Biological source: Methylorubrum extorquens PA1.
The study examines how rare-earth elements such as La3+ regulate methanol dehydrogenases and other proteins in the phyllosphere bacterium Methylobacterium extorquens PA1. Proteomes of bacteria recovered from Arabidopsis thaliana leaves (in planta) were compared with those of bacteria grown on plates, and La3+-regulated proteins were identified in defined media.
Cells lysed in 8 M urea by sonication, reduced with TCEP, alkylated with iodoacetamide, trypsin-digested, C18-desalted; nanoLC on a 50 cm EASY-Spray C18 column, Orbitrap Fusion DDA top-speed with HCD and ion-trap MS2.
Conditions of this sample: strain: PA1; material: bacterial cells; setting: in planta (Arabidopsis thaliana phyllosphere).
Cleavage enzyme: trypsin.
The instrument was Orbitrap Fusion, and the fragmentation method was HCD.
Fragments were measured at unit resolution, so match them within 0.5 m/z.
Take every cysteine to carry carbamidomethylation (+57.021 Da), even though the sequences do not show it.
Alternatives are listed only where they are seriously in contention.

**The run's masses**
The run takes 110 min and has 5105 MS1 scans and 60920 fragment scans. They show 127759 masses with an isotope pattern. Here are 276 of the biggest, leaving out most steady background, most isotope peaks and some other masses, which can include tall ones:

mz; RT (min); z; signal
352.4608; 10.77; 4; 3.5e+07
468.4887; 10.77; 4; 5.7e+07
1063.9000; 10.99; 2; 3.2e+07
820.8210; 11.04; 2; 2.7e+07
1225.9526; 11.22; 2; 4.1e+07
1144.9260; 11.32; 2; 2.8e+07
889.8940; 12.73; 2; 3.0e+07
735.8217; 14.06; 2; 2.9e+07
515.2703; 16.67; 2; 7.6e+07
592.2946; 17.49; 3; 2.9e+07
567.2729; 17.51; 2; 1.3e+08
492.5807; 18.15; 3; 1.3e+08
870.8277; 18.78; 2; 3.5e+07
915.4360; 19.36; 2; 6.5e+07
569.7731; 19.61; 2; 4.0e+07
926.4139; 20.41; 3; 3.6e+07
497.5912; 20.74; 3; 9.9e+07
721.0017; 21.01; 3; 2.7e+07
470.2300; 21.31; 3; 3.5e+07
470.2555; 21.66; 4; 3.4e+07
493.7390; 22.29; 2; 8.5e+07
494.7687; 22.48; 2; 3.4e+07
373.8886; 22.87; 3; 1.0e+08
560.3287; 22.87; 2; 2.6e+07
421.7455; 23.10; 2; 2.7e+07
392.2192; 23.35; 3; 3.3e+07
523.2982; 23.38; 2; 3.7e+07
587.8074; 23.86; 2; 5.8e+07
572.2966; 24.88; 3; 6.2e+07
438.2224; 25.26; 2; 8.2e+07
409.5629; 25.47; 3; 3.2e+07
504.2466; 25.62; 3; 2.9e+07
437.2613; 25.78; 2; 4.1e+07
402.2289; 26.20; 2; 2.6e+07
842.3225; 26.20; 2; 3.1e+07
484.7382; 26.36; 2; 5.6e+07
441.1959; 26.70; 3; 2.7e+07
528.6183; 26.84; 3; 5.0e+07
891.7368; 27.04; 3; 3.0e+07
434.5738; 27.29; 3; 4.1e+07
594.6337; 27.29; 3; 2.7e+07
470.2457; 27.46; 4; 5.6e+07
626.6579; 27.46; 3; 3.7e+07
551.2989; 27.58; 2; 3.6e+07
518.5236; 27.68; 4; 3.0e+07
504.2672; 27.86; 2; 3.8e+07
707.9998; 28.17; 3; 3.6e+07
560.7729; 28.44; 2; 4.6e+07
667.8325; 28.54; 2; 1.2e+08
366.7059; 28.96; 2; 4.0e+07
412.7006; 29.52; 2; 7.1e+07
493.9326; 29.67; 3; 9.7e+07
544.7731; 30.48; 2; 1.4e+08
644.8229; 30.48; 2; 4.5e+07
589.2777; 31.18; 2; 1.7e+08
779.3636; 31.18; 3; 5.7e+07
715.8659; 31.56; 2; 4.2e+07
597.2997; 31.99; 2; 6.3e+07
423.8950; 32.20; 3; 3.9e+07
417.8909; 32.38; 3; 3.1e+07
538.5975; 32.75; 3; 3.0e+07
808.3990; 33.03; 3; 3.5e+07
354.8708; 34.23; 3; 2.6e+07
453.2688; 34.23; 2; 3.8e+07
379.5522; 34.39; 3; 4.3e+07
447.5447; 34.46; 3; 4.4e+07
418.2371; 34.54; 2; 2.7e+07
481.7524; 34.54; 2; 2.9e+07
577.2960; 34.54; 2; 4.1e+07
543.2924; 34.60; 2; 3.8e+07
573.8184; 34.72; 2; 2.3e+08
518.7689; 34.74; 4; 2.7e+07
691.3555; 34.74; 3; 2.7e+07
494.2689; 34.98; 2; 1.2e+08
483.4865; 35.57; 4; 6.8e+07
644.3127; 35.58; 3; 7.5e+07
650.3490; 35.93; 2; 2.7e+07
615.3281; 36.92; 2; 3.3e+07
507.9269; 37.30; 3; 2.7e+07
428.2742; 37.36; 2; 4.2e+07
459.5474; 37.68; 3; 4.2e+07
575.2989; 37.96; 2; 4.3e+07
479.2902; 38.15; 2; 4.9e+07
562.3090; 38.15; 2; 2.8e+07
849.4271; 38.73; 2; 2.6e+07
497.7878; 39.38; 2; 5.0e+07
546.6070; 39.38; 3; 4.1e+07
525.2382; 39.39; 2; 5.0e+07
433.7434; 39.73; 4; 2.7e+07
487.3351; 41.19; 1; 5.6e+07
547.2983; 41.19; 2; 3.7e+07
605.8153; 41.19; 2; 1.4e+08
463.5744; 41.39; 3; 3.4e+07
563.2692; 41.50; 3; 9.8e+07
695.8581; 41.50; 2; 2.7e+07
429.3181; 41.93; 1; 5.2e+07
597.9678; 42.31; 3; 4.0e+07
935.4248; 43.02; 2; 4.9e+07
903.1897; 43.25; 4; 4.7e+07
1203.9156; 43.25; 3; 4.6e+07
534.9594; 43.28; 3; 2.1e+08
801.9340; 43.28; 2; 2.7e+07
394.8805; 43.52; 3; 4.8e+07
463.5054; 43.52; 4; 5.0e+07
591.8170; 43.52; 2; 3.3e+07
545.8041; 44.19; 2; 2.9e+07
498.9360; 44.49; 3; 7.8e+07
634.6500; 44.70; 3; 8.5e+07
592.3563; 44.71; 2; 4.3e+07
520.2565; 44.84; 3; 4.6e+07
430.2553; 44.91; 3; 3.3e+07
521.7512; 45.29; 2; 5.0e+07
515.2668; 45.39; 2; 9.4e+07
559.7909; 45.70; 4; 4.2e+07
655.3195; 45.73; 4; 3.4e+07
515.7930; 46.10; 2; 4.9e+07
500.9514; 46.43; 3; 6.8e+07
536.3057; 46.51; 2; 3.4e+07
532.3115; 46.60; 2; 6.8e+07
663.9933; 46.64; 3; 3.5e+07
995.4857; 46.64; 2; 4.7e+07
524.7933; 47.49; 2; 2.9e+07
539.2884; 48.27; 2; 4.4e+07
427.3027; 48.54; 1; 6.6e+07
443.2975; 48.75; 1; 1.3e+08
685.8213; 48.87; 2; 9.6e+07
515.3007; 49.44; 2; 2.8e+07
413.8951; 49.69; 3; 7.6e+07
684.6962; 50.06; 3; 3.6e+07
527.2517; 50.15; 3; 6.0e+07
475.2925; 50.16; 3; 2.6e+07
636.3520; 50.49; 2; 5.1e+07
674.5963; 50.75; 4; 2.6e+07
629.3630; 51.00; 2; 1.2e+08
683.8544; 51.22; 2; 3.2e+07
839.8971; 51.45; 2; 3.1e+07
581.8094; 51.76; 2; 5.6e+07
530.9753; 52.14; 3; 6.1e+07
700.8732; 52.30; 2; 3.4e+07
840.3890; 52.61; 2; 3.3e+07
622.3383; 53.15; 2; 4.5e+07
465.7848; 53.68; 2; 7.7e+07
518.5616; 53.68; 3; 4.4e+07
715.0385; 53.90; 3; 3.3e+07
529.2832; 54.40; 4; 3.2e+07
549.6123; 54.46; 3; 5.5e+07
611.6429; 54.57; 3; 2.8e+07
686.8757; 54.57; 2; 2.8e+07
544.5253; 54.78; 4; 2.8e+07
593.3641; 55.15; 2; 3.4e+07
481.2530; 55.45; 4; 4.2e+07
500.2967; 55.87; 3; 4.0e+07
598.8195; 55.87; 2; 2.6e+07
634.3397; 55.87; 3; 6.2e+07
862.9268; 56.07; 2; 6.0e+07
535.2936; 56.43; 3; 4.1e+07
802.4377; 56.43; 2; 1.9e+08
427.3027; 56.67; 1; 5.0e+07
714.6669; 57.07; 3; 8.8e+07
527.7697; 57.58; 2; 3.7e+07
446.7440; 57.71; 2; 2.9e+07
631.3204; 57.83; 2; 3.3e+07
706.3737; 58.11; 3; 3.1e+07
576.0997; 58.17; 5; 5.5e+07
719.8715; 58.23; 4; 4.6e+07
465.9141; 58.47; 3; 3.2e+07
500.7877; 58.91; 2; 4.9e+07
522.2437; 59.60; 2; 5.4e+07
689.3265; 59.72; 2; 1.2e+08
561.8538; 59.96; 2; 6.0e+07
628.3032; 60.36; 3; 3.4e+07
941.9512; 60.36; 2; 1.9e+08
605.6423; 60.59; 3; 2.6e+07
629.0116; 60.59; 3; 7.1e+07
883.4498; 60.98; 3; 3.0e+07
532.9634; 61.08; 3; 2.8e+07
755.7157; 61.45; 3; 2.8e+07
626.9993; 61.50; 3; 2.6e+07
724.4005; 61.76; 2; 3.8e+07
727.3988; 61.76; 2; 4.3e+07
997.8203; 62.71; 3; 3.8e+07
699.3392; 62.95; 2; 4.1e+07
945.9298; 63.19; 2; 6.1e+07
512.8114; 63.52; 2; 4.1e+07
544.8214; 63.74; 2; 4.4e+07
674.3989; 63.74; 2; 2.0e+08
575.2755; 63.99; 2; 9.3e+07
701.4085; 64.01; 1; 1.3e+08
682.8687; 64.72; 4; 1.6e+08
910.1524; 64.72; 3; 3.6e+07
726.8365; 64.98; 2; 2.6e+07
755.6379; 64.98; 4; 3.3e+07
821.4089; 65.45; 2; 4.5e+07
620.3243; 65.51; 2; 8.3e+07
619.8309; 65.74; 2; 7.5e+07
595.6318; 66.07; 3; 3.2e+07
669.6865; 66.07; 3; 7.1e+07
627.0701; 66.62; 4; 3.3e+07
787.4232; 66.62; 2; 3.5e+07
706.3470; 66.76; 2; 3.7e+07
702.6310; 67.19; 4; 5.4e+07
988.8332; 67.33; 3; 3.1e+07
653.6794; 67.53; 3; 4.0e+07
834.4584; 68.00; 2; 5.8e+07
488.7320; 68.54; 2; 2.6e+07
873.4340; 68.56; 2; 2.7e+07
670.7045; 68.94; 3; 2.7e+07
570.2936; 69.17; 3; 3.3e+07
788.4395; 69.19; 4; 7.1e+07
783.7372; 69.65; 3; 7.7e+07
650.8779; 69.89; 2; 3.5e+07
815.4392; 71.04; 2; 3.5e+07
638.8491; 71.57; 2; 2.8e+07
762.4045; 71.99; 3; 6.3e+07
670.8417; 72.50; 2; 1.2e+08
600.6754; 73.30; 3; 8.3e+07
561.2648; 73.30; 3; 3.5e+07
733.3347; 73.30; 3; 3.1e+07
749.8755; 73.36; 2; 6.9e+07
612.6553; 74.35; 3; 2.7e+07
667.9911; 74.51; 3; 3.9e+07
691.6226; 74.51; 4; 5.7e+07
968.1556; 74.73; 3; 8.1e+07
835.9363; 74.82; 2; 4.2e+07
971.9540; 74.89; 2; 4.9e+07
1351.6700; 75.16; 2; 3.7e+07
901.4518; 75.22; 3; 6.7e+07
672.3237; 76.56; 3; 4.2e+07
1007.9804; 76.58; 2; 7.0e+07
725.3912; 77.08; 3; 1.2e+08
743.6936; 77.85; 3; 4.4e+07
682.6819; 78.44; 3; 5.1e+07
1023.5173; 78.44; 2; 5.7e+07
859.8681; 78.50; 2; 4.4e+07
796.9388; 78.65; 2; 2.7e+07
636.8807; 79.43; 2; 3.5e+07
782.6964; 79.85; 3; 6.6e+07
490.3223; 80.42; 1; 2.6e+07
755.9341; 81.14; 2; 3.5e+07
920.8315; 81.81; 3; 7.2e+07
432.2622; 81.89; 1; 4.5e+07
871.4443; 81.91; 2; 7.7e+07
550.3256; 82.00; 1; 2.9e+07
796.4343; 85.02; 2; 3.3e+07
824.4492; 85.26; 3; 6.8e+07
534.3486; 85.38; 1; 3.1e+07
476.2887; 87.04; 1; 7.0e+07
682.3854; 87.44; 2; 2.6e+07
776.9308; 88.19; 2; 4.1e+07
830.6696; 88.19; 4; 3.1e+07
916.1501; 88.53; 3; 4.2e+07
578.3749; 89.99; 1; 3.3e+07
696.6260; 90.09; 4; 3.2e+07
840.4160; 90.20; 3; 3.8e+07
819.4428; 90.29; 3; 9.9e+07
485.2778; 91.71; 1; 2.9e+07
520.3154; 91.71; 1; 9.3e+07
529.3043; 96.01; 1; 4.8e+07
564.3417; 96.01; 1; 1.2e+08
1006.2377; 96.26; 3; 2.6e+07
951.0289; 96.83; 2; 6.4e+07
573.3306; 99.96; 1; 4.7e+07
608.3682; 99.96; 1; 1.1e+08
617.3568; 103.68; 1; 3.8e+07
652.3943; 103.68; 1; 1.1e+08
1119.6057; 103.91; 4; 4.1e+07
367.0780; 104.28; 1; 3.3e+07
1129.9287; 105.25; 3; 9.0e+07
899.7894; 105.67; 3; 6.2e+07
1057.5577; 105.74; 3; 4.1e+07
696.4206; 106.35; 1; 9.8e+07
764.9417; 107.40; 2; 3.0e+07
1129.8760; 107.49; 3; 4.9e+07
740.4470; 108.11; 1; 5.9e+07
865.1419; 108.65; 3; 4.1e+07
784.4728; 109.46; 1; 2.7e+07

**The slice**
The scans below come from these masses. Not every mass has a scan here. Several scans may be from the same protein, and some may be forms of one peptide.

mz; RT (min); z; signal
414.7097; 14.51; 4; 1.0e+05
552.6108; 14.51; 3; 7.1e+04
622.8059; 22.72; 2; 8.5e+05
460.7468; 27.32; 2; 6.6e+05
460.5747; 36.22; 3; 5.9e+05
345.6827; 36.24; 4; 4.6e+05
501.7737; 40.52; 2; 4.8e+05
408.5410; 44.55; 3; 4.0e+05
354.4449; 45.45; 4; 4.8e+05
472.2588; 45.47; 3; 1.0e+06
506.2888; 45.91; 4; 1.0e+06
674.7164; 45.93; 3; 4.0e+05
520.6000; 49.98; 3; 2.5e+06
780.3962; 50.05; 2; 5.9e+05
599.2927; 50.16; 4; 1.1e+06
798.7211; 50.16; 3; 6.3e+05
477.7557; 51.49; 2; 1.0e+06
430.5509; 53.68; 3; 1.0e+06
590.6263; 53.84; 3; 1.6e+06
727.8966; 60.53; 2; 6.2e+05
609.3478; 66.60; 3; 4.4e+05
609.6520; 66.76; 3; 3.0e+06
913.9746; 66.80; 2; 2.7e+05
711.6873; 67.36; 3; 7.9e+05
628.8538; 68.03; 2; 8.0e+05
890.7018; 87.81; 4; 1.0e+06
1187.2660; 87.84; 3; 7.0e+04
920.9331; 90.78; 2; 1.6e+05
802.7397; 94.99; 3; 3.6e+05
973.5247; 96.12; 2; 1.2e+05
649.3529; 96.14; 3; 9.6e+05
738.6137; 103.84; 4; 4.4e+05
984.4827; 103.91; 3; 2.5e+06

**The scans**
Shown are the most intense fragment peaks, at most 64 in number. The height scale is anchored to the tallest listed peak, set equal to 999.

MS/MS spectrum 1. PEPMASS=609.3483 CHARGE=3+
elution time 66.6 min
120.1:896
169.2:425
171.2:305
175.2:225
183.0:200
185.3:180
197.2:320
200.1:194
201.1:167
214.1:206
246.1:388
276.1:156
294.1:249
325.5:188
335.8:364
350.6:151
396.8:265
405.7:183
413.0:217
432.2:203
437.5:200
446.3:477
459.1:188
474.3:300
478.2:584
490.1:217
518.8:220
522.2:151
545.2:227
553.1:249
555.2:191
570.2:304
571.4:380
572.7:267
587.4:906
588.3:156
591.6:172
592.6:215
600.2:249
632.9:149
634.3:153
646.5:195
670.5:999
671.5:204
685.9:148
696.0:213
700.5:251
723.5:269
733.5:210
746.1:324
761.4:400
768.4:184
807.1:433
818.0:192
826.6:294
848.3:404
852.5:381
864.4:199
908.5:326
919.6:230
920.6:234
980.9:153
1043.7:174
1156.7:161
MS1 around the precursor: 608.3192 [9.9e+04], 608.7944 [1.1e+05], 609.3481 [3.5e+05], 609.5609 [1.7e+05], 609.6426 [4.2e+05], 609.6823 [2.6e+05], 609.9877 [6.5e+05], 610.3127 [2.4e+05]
Proposed peptide: VNLSRYPVNIPVIADR - 99%
Protein: Alpha-1,4-glucan:maltose-1-phosphate maltosyltransferase (glgE, B7KQL4, Methylorubrum extorquens)
Assignments:
ion	m/z
y1	175.2
b2-NH3	197.2
b2	214.1
y6^2+	335.8
y4	474.3
b9^2+	522.2
b5	570.2
y6	670.5
y6 isotope	671.5
b6 or b13^2+	733.5
y14^2+	807.1
b15^2+	826.6
y15^2+	864.4
b9	1043.7
b10	1156.7

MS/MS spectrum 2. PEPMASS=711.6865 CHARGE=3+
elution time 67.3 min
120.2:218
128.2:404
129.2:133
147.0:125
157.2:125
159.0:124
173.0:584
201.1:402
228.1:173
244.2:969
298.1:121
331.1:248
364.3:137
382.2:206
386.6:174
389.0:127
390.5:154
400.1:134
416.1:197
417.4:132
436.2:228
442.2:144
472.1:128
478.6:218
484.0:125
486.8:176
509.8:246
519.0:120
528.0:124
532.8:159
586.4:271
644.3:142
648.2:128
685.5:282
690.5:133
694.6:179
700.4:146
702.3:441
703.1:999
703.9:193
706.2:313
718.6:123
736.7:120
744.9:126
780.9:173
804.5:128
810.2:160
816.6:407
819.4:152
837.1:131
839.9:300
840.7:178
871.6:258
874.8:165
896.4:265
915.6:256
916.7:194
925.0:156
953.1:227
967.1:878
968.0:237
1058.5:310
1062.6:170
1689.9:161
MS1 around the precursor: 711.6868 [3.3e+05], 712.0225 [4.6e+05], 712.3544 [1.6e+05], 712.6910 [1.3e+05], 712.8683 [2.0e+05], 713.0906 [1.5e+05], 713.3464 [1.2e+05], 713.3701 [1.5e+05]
Proposed peptide: VTPERDNCVFVMVNLDPK - 99%
Protein: Alpha-1,4-glucan:maltose-1-phosphate maltosyltransferase (glgE, B7KQL4, Methylorubrum extorquens)
Assignments:
ion	m/z
immonium F	120.2
y1	147.0
a2	173.0
b2	201.1
y2	244.2
b8^2+	486.8
y5	586.4
y6	685.5
y12^2+	718.6
y7	816.6
y8	915.6
y16^2+	967.1
y9	1062.6
y14-NH3	1689.9

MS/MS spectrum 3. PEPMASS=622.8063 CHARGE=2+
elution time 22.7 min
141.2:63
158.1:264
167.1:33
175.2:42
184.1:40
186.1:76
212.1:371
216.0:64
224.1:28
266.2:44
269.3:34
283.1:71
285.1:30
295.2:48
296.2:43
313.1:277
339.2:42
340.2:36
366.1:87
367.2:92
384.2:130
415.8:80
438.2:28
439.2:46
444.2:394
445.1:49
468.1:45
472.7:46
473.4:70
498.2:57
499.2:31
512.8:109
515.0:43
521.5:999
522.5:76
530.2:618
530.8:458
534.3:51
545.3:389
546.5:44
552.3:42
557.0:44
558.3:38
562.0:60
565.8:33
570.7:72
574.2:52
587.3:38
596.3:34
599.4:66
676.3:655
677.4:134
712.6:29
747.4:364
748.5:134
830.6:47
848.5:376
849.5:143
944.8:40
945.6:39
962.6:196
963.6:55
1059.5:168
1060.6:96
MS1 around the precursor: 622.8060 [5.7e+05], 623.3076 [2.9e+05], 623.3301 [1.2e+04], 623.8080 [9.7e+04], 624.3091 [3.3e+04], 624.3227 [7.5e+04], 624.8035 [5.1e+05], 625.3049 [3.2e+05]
Proposed peptide: NAPNTAMTPATR - 99%
Protein: Alpha-1,4-glucan:maltose-1-phosphate maltosyltransferase (glgE, B7KQL4, Methylorubrum extorquens)
Assignments:
ion	m/z
a2 or y1-NH3	158.1
y1	175.2
b2	186.1
b3-NH3	266.2
b3	283.1
y4	444.2
y4 isotope	445.1
b5	498.2
y10-H2O^2+	521.5
y10^2+	530.2
y5	545.3
y5 isotope	546.5
b6-NH3	552.3
y11^2+	565.8
y6	676.3
y6 isotope	677.4
y7	747.4
y7 isotope	748.5
y8	848.5
y8 isotope	849.5
y9	962.6
y9 isotope	963.6
y10	1059.5
y10 isotope	1060.6

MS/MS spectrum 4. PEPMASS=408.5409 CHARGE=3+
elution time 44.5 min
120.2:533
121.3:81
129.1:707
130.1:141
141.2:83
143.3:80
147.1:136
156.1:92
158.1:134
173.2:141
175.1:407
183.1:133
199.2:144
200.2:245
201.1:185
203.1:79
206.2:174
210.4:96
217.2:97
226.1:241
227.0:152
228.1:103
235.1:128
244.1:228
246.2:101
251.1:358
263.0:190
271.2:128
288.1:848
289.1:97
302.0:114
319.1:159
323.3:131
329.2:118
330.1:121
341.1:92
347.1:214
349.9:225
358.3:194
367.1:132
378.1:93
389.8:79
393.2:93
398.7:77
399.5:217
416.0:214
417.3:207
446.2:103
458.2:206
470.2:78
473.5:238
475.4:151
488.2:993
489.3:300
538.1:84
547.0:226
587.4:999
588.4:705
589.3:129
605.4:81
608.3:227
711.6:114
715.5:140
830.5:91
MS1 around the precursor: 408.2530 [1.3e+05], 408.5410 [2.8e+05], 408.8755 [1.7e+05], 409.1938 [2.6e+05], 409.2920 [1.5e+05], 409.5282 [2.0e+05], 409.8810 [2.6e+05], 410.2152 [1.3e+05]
Proposed peptide: MFDDKVAELR - 99%
Protein: Orf3 (P71515, Methylorubrum extorquens)
Assignments:
ion	m/z
immonium F	120.2
y1	175.1
a2	251.1
y2	288.1
b5^2+	319.1
y6^2+	358.3
y7^2+	416.0
y3	417.3
y4-H2O	470.2
y8^2+	473.5
y4	488.2
y4 isotope	489.3
y9^2+	547.0
y5	587.4
y6	715.5
y7	830.5

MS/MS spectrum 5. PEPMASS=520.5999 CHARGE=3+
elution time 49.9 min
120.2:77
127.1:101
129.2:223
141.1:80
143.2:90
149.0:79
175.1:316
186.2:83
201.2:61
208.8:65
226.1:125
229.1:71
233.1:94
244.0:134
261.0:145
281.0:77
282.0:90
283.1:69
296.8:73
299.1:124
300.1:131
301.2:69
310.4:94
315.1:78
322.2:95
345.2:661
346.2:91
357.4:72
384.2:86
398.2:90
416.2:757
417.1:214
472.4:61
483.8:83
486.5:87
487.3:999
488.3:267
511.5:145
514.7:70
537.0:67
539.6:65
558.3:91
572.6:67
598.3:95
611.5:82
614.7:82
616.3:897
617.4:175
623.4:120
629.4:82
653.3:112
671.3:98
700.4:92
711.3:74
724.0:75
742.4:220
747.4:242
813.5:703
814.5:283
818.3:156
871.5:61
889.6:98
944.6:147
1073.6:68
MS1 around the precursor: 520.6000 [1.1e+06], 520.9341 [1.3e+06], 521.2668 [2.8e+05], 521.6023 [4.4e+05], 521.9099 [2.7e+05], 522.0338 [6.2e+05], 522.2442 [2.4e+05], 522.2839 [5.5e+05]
Proposed peptide: GGAEDKIAAMEAAGIR - 99%
Protein: Succinate--CoA ligase [ADP-forming] subunit alpha (sucD, A0AAX3WME1, Methylorubrum extorquens)
Assignments:
ion	m/z
y1	175.1
b3	186.2
y4^2+	208.8
b4	315.1
y3	345.2
y4-H2O or b9-H2O^2+	398.2
y4	416.2
y4 isotope	417.1
y5	487.3
y5 isotope	488.3
parent-H2O^3+	514.7
b6	558.3
y6-H2O	598.3
y6	616.3
y6 isotope	617.4
y12^2+	623.4
b7-H2O	653.3
b7	671.3
b8	742.4
y7	747.4
b9	813.5
b9 isotope	814.5
y8	818.3
y9-H2O	871.5
y9	889.6
b10	944.6
b11	1073.6

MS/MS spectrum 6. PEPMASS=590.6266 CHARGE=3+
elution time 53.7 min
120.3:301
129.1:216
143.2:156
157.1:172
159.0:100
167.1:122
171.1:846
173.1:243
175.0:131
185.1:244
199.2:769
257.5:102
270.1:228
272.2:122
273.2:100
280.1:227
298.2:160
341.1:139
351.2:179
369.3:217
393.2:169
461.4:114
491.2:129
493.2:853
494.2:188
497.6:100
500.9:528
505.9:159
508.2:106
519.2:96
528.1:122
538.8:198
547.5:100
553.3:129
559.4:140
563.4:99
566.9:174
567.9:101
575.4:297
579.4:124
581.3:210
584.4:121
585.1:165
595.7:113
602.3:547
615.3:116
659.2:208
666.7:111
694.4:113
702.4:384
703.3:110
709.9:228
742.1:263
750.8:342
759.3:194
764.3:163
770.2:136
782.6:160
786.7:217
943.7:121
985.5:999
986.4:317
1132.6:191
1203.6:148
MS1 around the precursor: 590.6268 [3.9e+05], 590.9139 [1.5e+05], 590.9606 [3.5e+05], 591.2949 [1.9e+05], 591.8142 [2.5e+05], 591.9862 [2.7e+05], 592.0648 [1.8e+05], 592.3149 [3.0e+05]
Proposed peptide: VVAPSIAFPENHDMSR - 99%
Protein: Alpha-1,4-glucan:maltose-1-phosphate maltosyltransferase (glgE, B7KQL4, Methylorubrum extorquens)
Assignments:
ion	m/z
immonium F	120.3
y1-H2O	157.1
a2	171.1
y1	175.0
b2	199.2
b3	270.1
y3	393.2
y4-NH3	491.2
y8^2+	493.2
y13^3+	500.9
y4	508.2
b11^2+	563.4
y9^2+	566.9
y10^2+	602.3
y11^2+	659.2
y12^2+	702.4
y13^2+	750.8
y6	759.3
y14^2+	786.7
y8	985.5
y8 isotope	986.4
y9	1132.6
y10	1203.6

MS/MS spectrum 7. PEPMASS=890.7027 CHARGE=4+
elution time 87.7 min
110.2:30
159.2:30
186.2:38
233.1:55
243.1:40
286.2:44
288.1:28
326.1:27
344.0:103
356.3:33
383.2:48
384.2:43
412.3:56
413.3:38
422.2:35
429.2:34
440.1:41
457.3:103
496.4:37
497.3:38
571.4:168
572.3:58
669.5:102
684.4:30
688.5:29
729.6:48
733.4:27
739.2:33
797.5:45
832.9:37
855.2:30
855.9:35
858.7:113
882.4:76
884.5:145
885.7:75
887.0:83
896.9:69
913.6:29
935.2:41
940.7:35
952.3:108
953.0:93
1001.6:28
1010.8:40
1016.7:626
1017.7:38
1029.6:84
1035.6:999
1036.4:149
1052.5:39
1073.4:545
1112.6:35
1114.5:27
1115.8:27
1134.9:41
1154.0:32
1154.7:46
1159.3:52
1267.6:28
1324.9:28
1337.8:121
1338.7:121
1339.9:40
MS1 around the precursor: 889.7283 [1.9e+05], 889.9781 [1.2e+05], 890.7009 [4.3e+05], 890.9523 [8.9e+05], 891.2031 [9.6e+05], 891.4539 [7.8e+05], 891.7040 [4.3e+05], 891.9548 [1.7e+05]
Proposed peptide: TGGQLGPFDDRTPDAEPIAFHPGASIDLLPGELR - 99%
Protein: Alpha-1,4-glucan:maltose-1-phosphate maltosyltransferase (glgE, B7KQL4, Methylorubrum extorquens)
Assignments:
ion	m/z
immonium H	110.2
b2	159.2
y5^2+	286.2
y2	288.1
b4-H2O	326.1
b4	344.0
b5	457.3
b6-H2O	496.4
b6-NH3	497.3
y5	571.4
y5 isotope	572.3
y13^2+	669.5
y6	684.4
y7	797.5
y18^2+	952.3
y19^2+	1016.7
y29^3+	1035.6
y10	1112.6
b26^2+	1324.9
y13	1337.8
y13 isotope	1338.7

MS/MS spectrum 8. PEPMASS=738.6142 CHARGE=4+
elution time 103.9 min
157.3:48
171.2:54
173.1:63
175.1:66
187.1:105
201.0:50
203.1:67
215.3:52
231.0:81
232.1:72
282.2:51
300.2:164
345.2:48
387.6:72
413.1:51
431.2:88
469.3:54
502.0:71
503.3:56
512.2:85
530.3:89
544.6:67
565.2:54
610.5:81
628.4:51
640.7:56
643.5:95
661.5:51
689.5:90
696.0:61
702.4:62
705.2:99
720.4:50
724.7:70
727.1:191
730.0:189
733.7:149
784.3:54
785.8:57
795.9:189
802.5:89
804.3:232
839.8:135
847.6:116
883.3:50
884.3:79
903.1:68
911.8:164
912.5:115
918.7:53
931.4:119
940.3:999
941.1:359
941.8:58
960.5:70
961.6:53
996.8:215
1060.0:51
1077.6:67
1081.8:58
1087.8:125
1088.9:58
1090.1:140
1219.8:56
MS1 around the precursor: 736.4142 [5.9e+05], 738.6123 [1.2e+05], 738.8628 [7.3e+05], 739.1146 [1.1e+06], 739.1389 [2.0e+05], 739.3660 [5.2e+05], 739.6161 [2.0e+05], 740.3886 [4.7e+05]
Proposed peptide: TESIVMIGEIGGSAEEEAAQFLADEAKR - 99%
Protein: Succinate--CoA ligase [ADP-forming] subunit alpha (sucD, A0AAX3WME1, Methylorubrum extorquens)
Assignments:
ion	m/z
y1	175.1
a2	203.1
b2	231.0
b3-H2O	300.2
y6^2+	345.2
b4	431.2
y4	503.3
b5-H2O	512.2
b5	530.3
y11^2+	610.5
b6-H2O	643.5
b6	661.5
y6	689.5
y21^3+	727.1
y7	802.5
y14^2+	804.3
y15^2+	839.8
y16^2+	883.3
y17^2+	911.8
y18^2+	940.3
b9	960.5
b9 isotope	961.6
y19^2+	996.8
y9	1077.6
y11	1219.8

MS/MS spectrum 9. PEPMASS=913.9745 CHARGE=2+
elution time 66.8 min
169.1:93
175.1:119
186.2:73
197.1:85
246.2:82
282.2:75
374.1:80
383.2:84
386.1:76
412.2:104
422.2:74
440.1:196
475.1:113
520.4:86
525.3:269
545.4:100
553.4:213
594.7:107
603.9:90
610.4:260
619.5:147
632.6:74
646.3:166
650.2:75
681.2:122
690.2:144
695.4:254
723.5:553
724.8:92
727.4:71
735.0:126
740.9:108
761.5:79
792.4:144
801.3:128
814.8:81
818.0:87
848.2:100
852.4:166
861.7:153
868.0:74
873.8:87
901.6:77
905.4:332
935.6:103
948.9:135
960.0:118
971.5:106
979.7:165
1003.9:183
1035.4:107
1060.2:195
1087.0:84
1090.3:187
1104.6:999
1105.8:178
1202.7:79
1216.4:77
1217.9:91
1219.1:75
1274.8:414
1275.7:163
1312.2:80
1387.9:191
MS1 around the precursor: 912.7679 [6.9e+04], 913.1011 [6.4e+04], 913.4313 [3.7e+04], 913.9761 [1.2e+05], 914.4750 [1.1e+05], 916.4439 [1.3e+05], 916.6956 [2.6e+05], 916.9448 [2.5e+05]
Proposed peptide: GGSTHLGLPVFDTVAEAR - 99%
Protein: Succinate--CoA ligase [ADP-forming] subunit alpha (sucD, A0AAX3WME1, Methylorubrum extorquens)
Assignments:
ion	m/z
y1	175.1
y2	246.2
a5	412.2
b5-H2O	422.2
b5	440.1
a6	525.3
y5	545.4
b6	553.4
b7	610.4
a8	695.4
b8	723.5
y7	761.5
y16-H2O^2+	848.2
b10-H2O	901.6
parent-H2O^2+	905.4
y10	1104.6
y10 isotope	1105.8
y12	1274.8
y12 isotope	1275.7
y13	1387.9

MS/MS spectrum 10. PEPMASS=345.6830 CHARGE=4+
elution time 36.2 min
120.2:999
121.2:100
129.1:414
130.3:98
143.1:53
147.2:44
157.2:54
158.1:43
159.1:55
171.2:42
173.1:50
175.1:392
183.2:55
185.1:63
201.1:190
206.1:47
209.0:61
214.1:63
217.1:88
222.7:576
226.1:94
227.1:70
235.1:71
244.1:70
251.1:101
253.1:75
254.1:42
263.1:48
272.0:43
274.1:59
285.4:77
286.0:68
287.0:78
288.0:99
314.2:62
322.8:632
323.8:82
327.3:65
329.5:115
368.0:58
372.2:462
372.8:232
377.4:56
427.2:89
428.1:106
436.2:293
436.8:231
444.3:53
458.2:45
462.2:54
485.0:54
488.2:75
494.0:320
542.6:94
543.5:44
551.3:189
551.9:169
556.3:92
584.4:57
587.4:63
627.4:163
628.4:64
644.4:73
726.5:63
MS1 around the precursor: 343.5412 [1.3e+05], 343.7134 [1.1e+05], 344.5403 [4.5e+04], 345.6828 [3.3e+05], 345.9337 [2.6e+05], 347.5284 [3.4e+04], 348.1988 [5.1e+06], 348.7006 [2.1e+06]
Against scan 4, this peptide measures about 156.10 Da heavier. The peaks in common include that scan's y1. Shifted by that mass, divided by the ion's charge: that scan's y2 to 444.3 (y3 here), y4 to 644.4 (y5 here), y6^2+ to 436.2 (y7^2+ here), y7^2+ to 494.0 (y8^2+ here), y8^2+ to 551.3 (y9^2+ here).
Proposed peptide: MFDDKVAELRR - 99%
Protein: Orf3 (P71515, Methylorubrum extorquens)
Assignments:
ion	m/z
immonium F	120.2
y1	175.1
y3^2+	222.7
a2	251.1
y5^2+	322.8
y6^2+	372.2
y3-NH3 or y7-H2O^2+	427.2
y7^2+	436.2
y3	444.3
y8^2+	494.0
y9^2+	551.3
y4-NH3	556.3
y5-NH3	627.4
y5-NH3 isotope	628.4
y5	644.4

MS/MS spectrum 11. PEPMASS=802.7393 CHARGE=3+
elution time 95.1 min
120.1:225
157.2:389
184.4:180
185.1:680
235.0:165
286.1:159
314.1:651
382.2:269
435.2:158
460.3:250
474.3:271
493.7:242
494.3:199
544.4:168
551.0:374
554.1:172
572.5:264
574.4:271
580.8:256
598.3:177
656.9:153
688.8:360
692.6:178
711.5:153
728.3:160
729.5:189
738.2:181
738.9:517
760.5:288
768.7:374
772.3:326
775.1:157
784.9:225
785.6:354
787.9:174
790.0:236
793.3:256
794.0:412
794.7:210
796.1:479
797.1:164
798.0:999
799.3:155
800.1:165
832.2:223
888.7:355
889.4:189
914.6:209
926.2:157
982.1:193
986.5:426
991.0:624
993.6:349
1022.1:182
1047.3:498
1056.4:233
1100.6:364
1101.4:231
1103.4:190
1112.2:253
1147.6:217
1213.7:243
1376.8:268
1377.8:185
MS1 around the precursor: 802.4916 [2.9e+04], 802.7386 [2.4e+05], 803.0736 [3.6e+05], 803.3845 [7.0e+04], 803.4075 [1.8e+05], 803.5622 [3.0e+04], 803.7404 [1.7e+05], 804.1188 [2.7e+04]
Proposed peptide: IAELGFNWVYLNPFHQTGGSR - 90%
Protein: Alpha-1,4-glucan:maltose-1-phosphate maltosyltransferase (glgE, B7KQL4, Methylorubrum extorquens)
Assignments:
ion	m/z
immonium F	120.1
a2	157.2
b2	185.1
a3	286.1
b3	314.1
y5-NH3	460.3
y9^2+	493.7
y10^2+	551.0
y11-H2O^2+	598.3
y12^2+	688.8
b7-NH3	728.3
y13-H2O^2+	729.5
y13^2+	738.9
y15^2+	888.7
y9	986.5
y18^2+	1047.3
y10	1100.6
y10 isotope	1101.4
y11	1213.7
y12	1376.8
y12 isotope	1377.8

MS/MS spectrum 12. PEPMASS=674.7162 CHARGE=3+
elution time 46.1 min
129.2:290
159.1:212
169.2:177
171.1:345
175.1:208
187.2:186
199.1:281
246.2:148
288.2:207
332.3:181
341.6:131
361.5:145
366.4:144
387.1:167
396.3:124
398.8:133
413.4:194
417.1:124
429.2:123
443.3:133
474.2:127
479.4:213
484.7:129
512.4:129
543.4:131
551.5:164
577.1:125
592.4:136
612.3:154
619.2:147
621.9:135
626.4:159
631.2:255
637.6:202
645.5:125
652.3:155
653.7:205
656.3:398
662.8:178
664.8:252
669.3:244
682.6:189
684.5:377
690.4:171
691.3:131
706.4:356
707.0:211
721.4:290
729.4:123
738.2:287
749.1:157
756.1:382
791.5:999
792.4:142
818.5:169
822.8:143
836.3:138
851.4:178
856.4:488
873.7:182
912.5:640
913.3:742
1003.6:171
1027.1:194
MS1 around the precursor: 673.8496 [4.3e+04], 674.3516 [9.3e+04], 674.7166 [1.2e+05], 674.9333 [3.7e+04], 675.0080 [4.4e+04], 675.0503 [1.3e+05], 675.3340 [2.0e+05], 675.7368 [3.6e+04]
Proposed peptide: VVIEAVTPEIDGGRSPVKR - 90%
Protein: Alpha-1,4-glucan:maltose-1-phosphate maltosyltransferase (glgE, B7KQL4, Methylorubrum extorquens)
Assignments:
ion	m/z
a2	171.1
y1	175.1
b2	199.1
b5	512.4
b12^2+	612.3
y12^2+	656.3
y13^2+	706.4
y14^2+	756.1
y15^2+	791.5
y8	856.4
y17^2+	912.5

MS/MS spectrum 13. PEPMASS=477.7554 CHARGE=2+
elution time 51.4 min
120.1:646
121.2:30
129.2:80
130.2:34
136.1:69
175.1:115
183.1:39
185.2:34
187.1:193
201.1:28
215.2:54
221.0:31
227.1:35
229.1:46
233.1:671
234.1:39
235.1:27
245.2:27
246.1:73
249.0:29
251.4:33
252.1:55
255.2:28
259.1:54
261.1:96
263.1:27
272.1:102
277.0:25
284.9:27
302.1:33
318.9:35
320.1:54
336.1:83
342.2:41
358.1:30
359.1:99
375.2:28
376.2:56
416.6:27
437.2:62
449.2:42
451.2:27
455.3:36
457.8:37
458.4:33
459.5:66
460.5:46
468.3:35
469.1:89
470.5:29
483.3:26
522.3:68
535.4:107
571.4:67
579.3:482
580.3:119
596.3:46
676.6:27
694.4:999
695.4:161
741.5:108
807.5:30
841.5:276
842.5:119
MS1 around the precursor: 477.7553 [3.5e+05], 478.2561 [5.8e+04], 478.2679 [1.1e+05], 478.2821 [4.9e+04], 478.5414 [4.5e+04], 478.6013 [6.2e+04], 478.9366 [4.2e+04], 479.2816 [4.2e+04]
Proposed peptide: IFDGYIAR - 99%
Protein: Alpha-1,4-glucan:maltose-1-phosphate maltosyltransferase (glgE, B7KQL4, Methylorubrum extorquens)
Assignments:
ion	m/z
immonium F	120.1
immonium Y	136.1
y1	175.1
y2-NH3	229.1
a2	233.1
y2	246.1
b2	261.1
y3-NH3	342.2
b3-H2O	358.1
y3	359.1
b3	376.2
parent-H2O^2+	469.1
y4	522.3
y5	579.3
y5 isotope	580.3
b5	596.3
y6	694.4
y6 isotope	695.4
y7	841.5
y7 isotope	842.5

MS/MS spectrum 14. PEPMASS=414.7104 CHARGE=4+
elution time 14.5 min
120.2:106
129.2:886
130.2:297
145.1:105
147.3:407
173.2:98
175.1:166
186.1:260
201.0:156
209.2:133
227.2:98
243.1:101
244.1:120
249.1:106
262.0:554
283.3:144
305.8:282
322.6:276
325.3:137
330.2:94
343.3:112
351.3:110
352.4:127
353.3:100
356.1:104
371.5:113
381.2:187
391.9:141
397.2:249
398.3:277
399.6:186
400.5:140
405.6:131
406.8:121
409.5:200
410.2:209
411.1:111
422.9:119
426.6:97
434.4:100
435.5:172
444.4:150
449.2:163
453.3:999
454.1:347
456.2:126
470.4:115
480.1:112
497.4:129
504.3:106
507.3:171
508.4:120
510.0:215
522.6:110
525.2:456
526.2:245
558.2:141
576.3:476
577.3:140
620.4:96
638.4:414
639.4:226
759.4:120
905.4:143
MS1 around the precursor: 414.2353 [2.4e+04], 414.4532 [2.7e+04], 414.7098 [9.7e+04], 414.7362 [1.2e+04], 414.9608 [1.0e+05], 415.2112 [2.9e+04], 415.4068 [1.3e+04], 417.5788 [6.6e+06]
Proposed peptide: MGHAGAIISGGKGGAEDK - 99%
Protein: Succinate--CoA ligase [ADP-forming] subunit alpha (sucD, A0AAX3WME1, Methylorubrum extorquens)
Assignments:
ion	m/z
y1-H2O	129.2
y1	147.3
y2-H2O	244.1
y2	262.0
b4	397.2
y10^2+	453.3
b5	454.1
b6-H2O	507.3
y11^2+	510.0
b6	525.2
y6	576.3
y6 isotope	577.3
b7	638.4
b7 isotope	639.4
y10	905.4

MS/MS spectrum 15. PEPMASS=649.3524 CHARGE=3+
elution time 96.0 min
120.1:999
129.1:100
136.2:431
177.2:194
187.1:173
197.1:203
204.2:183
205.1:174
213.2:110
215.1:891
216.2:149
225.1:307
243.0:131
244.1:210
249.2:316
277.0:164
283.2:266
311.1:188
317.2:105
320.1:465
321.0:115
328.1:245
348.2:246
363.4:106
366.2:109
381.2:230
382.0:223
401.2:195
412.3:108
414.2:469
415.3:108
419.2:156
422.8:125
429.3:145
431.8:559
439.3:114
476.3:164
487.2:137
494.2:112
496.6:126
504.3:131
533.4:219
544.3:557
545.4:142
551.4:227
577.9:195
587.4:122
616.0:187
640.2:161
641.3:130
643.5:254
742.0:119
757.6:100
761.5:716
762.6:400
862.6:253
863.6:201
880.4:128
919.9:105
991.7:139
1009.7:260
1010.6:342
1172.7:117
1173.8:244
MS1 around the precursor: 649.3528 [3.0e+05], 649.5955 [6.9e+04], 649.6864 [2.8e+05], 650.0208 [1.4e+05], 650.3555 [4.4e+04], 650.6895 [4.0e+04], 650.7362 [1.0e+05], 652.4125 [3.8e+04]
Proposed peptide: ELGFDVLYFTPIHPIGK - 99%
Protein: Alpha-1,4-glucan:maltose-1-phosphate maltosyltransferase (glgE, B7KQL4, Methylorubrum extorquens)
Assignments:
ion	m/z
immonium F	120.1
y1-H2O	129.1
immonium Y	136.2
y2-NH3	187.1
y2	204.2
a2	215.1
b2-H2O	225.1
y3	317.2
y4	414.2
y4 isotope	415.3
b4-H2O or y11^3+	429.3
y8^2+	431.8
b5-H2O	544.3
b5-H2O isotope	545.4
y5	551.4
y7	761.5
y7 isotope	762.6
y8	862.6
y9	1009.7
y10	1172.7

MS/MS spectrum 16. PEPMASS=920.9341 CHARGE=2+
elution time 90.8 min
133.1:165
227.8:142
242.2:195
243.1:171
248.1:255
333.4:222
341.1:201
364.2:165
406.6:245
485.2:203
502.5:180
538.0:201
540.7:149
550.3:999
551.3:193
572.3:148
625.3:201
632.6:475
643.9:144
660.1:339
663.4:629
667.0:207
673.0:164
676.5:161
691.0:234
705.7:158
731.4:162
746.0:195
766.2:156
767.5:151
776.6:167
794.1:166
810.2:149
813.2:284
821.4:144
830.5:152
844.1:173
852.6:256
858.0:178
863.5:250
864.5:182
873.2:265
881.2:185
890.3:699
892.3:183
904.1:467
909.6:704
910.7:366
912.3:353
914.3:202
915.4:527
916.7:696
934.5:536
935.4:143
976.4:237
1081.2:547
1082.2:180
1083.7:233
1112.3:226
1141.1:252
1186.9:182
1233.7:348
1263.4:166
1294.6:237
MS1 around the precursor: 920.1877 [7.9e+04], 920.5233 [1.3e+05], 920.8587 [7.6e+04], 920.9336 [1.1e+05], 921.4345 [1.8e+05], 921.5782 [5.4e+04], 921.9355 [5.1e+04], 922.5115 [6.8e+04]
Proposed peptide: CSCSLDALASILPYDR - 99%
Protein: Orf3 (P71515, Methylorubrum extorquens)
Assignments:
ion	m/z
a1	133.1
b2	248.1
y4	550.3
y4 isotope	551.3
y5	663.4
a7	766.2
y6	776.6
y7	863.5
parent-H2O^2+	912.3
y8	934.5
y8 isotope	935.4
y11	1233.7

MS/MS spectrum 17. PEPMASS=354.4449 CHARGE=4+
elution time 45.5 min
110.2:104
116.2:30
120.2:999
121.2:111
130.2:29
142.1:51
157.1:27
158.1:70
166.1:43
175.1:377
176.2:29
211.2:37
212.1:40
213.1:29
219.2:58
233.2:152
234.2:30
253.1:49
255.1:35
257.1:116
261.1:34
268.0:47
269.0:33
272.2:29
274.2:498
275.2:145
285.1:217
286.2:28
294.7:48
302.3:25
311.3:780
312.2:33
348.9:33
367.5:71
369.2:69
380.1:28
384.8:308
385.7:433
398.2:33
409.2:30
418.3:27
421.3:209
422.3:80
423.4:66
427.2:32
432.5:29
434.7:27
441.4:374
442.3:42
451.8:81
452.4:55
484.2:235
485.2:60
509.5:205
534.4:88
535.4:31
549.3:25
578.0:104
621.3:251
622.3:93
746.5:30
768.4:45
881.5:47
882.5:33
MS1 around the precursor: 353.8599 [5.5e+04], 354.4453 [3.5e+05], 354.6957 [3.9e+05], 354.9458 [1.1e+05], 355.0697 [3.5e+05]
Proposed peptide: LFHDRPDLFVR - 99%
Protein: Alpha-1,4-glucan:maltose-1-phosphate maltosyltransferase (glgE, B7KQL4, Methylorubrum extorquens)
Assignments:
ion	m/z
immonium H	110.2
immonium F	120.2
y1-H2O	157.1
y1	175.1
a2	233.2
b4^2+ or y2-NH3	257.1
b2	261.1
y2	274.2
y9^3+	385.7
b3	398.2
y3	421.3
y3 isotope	422.3
b7^2+	441.4
y7^2+	451.8
y8^2+	509.5
y4	534.4
y4 isotope	535.4
y9^2+	578.0
b10^2+	621.3
y6	746.5
b7	881.5
b7 isotope	882.5

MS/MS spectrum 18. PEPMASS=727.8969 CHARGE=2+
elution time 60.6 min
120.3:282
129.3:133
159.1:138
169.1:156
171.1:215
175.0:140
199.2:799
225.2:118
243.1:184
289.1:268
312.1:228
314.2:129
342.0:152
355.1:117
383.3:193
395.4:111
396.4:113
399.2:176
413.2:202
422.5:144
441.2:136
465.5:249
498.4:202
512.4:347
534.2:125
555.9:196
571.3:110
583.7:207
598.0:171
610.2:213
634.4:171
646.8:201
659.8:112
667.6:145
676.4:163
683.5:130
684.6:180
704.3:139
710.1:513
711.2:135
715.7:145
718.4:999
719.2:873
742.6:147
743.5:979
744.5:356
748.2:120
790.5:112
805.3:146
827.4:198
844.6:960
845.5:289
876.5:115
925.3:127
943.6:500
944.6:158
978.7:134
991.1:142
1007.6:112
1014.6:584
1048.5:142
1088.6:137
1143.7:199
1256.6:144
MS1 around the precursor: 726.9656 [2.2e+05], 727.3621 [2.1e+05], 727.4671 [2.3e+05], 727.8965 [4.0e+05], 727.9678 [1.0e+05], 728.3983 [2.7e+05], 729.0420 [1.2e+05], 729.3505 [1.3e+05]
Against scan 12, this peptide measures about 567.35 Da lighter. Shared peaks include scan 12's b2 and b5. Shifted by that mass: scan 12's y8 to 289.1 (y3 here).
Proposed peptide: VVIEAVTPEIDGGR - 99%
Protein: Alpha-1,4-glucan:maltose-1-phosphate maltosyltransferase (glgE, B7KQL4, Methylorubrum extorquens)
Assignments:
ion	m/z
a2	171.1
b2	199.2
y3	289.1
b4	441.2
b5	512.4
y7	743.5
y7 isotope	744.5
y8	844.6
y8 isotope	845.5
y9	943.6
y9 isotope	944.6
y10	1014.6
y11	1143.7
y12	1256.6

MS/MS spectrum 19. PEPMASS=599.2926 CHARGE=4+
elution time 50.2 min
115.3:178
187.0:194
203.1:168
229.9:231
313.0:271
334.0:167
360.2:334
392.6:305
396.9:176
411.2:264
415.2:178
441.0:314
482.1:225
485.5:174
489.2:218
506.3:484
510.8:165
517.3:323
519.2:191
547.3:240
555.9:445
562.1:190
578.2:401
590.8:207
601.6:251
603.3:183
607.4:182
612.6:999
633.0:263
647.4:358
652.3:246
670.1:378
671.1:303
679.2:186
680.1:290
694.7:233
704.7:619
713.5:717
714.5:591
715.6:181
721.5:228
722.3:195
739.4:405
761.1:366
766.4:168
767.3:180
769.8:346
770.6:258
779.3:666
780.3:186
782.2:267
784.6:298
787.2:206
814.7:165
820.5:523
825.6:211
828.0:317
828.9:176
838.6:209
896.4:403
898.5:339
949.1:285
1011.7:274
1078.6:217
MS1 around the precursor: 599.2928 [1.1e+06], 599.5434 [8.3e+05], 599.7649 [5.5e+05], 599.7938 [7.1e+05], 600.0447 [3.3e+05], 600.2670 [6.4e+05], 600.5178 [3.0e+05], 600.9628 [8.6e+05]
Proposed peptide: AAESHGVSVMSDLVINHTADNAR - 99%
Protein: Alpha-1,4-glucan:maltose-1-phosphate maltosyltransferase (glgE, B7KQL4, Methylorubrum extorquens)
Assignments:
ion	m/z
y3	360.2
b10^2+	485.5
y10^2+	555.9
y11-H2O^2+	603.3
y11^2+	612.6
y6	647.4
b7	652.3
y12^2+	670.1
y13^2+	713.5
b8-H2O	721.5
b8	739.4
y7-H2O	766.4
y14^2+	779.3
y7	784.6
b9-H2O	820.5
b9	838.6
y8	898.5
y9	1011.7

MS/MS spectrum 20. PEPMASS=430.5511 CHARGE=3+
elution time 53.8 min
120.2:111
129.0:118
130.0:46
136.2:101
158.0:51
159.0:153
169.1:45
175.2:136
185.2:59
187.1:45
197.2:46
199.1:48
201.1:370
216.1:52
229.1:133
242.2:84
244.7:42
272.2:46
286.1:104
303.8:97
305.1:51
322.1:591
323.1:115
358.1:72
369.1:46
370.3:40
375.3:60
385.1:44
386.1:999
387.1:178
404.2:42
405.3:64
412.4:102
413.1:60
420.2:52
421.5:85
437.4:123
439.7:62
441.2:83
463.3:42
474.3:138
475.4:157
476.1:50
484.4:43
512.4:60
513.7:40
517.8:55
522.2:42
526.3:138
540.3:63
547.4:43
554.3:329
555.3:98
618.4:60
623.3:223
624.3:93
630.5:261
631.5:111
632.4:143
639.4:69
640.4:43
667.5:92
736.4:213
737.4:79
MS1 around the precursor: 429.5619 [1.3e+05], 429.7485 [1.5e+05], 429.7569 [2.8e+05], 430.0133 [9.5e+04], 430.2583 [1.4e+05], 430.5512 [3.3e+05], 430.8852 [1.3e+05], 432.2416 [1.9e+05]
Proposed peptide: RDNPALWDFR - 99%
Protein: Alpha-1,4-glucan:maltose-1-phosphate maltosyltransferase (glgE, B7KQL4, Methylorubrum extorquens)
Assignments:
ion	m/z
immonium F	120.2
immonium W	159.0
y1	175.2
b4^2+	242.2
b2	272.2
y2	322.1
b3	386.1
b3 isotope	387.1
y6^2+	404.2
y3-NH3	420.2
y3	437.4
b5	554.3
b5 isotope	555.3
y4	623.3
y4 isotope	624.3
b6	667.5
y5	736.4
y5 isotope	737.4

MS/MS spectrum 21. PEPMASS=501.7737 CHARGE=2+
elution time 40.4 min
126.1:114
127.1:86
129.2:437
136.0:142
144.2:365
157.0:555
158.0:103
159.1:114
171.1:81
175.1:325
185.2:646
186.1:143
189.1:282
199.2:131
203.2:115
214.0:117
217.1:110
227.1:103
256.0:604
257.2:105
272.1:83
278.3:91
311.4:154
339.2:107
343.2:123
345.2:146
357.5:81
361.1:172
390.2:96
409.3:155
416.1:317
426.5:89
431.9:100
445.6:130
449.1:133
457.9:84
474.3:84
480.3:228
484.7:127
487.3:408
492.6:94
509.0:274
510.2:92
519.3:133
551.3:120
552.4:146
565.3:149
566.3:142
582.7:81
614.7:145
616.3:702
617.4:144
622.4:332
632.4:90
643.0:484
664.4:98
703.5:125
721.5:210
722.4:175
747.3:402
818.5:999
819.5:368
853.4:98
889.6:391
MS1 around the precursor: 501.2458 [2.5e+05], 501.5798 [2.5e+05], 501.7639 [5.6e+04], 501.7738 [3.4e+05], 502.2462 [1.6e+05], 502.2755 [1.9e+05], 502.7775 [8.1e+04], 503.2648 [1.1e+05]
Compared with scan 5, this peptide measures about 557.25 Da lighter. Shared peaks include that scan's y1, y3, y4, y5, y6, y7, y8 and y9. Moved by the same mass: scan 5's b8 to 185.2 (b2 here), b9 to 256.0 (b3 here).
Proposed peptide: IAAMEAAGIR - 99%
Protein: Succinate--CoA ligase [ADP-forming] subunit alpha (sucD, A0AAX3WME1, Methylorubrum extorquens)
Assignments:
ion	m/z
a2 or y1-H2O	157.0
y1	175.1
b2	185.2
b3	256.0
y3	345.2
y4	416.1
y5	487.3
parent-H2O^2+	492.6
y6	616.3
y6 isotope	617.4
y7	747.3
y8	818.5
y8 isotope	819.5
y9	889.6

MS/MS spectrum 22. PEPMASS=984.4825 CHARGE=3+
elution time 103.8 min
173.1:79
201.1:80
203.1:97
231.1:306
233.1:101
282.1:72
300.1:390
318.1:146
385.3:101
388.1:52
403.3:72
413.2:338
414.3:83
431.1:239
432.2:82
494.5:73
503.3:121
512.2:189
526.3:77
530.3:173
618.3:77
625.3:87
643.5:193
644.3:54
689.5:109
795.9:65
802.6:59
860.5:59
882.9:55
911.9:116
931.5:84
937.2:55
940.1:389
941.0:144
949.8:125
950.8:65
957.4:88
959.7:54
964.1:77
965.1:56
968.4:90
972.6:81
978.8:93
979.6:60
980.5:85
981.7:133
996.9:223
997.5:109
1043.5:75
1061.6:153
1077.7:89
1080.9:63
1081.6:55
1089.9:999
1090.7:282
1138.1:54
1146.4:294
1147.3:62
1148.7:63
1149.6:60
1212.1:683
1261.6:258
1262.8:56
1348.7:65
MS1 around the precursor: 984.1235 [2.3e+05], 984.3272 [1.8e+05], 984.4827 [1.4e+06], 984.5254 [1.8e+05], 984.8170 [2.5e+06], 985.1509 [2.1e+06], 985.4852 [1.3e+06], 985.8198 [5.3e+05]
Same neutral mass as scan 8, at another charge and at about the same time. Shared peaks include scan 8's b5, y4, y6, y9, y16^2+, y17^2+, y18^2+ and y19^2+.
Proposed peptide: TESIVMIGEIGGSAEEEAAQFLADEAKR - 99%
Protein: Succinate--CoA ligase [ADP-forming] subunit alpha (sucD, A0AAX3WME1, Methylorubrum extorquens)
Assignments:
ion	m/z
a2	203.1
b2	231.1
b3-H2O	300.1
b3	318.1
a4	403.3
b4-H2O	413.2
b4-H2O isotope	414.3
b4	431.1
b4 isotope	432.2
y4	503.3
b5-H2O	512.2
b5	530.3
y5	618.3
y6	689.5
y16^2+	882.9
y17^2+	911.9
y8-H2O or y18-NH3^2+	931.5
y18^2+	940.1
parent-H2O^3+	978.8
y19^2+	996.9
y9	1077.7
y21^2+	1089.9
y22^2+	1146.4
y10	1148.7
y24^2+	1261.6
y12	1348.7

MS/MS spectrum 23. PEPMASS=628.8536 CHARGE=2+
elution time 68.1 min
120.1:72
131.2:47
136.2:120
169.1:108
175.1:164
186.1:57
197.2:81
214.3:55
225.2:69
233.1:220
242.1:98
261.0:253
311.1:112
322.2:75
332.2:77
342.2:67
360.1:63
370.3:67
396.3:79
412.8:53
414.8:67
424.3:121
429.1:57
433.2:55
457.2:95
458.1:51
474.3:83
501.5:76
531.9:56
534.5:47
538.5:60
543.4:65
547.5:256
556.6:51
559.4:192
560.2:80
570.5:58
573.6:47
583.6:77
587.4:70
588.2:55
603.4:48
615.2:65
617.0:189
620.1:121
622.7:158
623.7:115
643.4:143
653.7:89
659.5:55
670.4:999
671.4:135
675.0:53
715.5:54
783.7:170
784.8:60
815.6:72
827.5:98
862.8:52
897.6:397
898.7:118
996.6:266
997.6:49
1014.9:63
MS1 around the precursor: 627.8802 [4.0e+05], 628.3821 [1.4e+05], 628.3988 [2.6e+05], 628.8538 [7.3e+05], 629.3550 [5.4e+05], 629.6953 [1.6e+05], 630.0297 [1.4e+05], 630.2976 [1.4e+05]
Compared with scan 1, the neutral mass is about 569.33 Da lighter. The peaks in common include scan 1's y1 and y6. Moved by the same mass: that scan's b10 to 587.4 (b5 here).
Proposed peptide: YPVNIPVIADR - 99%
Protein: Alpha-1,4-glucan:maltose-1-phosphate maltosyltransferase (glgE, B7KQL4, Methylorubrum extorquens)
Assignments:
ion	m/z
y1	175.1
a2	233.1
b2	261.0
a3	332.2
b3-H2O	342.2
b3	360.1
b4-NH3	457.2
b4 or y4	474.3
y10^2+	547.5
a5	559.4
y5	573.6
b5	587.4
parent-H2O^2+	620.1
y6	670.4
y6 isotope	671.4
y7 or b7	783.7
y8	897.6
y8 isotope	898.7
y9	996.6
y9 isotope	997.6

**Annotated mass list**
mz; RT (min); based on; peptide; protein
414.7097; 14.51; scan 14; MGHAGAIISGGKGGAEDK; sucD
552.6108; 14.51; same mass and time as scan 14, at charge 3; MGHAGAIISGGKGGAEDK; sucD
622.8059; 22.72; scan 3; NAPNTAMTPATR; glgE
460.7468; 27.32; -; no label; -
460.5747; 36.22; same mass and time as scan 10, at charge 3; MFDDKVAELRR; Orf3 (P71515)
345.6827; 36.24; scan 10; MFDDKVAELRR; Orf3 (P71515)
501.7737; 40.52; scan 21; IAAMEAAGIR; sucD
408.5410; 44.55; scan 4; MFDDKVAELR; Orf3 (P71515)
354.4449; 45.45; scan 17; LFHDRPDLFVR; glgE
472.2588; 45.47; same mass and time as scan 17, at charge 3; LFHDRPDLFVR; glgE
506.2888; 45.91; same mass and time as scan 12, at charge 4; VVIEAVTPEIDGGRSPVKR; glgE
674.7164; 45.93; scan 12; VVIEAVTPEIDGGRSPVKR; glgE
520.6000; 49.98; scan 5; GGAEDKIAAMEAAGIR; sucD
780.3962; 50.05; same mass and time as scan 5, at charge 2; GGAEDKIAAMEAAGIR; sucD
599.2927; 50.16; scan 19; AAESHGVSVMSDLVINHTADNAR; glgE
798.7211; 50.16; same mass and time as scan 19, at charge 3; AAESHGVSVMSDLVINHTADNAR; glgE
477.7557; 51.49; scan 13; IFDGYIAR; glgE
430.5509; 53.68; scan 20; RDNPALWDFR; glgE
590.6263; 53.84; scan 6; VVAPSIAFPENHDMSR; glgE
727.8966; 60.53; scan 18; VVIEAVTPEIDGGR; glgE
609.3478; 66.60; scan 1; VNLSRYPVNIPVIADR; glgE
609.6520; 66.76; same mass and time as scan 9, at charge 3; GGSTHLGLPVFDTVAEAR; sucD
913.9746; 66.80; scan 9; GGSTHLGLPVFDTVAEAR; sucD
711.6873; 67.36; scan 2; VTPERDNCVFVMVNLDPK; glgE
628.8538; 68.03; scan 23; YPVNIPVIADR; glgE
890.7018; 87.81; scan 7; TGGQLGPFDDRTPDAEPIAFHPGASIDLLPGELR; glgE
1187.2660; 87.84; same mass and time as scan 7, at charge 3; TGGQLGPFDDRTPDAEPIAFHPGASIDLLPGELR; glgE
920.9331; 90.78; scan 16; CSCSLDALASILPYDR; Orf3 (P71515)
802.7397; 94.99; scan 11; IAELGFNWVYLNPFHQTGGSR; glgE
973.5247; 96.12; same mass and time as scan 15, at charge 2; ELGFDVLYFTPIHPIGK; glgE
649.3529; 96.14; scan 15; ELGFDVLYFTPIHPIGK; glgE
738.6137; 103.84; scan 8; TESIVMIGEIGGSAEEEAAQFLADEAKR; sucD
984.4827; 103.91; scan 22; TESIVMIGEIGGSAEEEAAQFLADEAKR; sucD

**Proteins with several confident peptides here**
- Scans 1, 2, 3, 6, 7, 11, 12, 13, 15, 17, 18, 19, 20 and 23: 14 peptides of Alpha-1,4-glucan:maltose-1-phosphate maltosyltransferase (glgE, B7KQL4, Methylorubrum extorquens). These scans cover residues 2-13, 55-75, 108-141, 184-191, 275-290, 425-458, 482-500, 650-665, 703-719, 1019-1028 and 1046-1063 of its 1124 residues.
- Scans 4, 10 and 16: 3 peptides of Orf3 (P71515, Methylorubrum extorquens). These scans cover residues 56-71 and 97-107 of its 121 residues.
- Scans 5, 8, 9, 14, 21 and 22: 5 peptides of Succinate--CoA ligase [ADP-forming] subunit alpha (sucD, A0AAX3WME1, Methylorubrum extorquens). These scans cover residues 44-61, 201-228 and 249-276 of its 295 residues.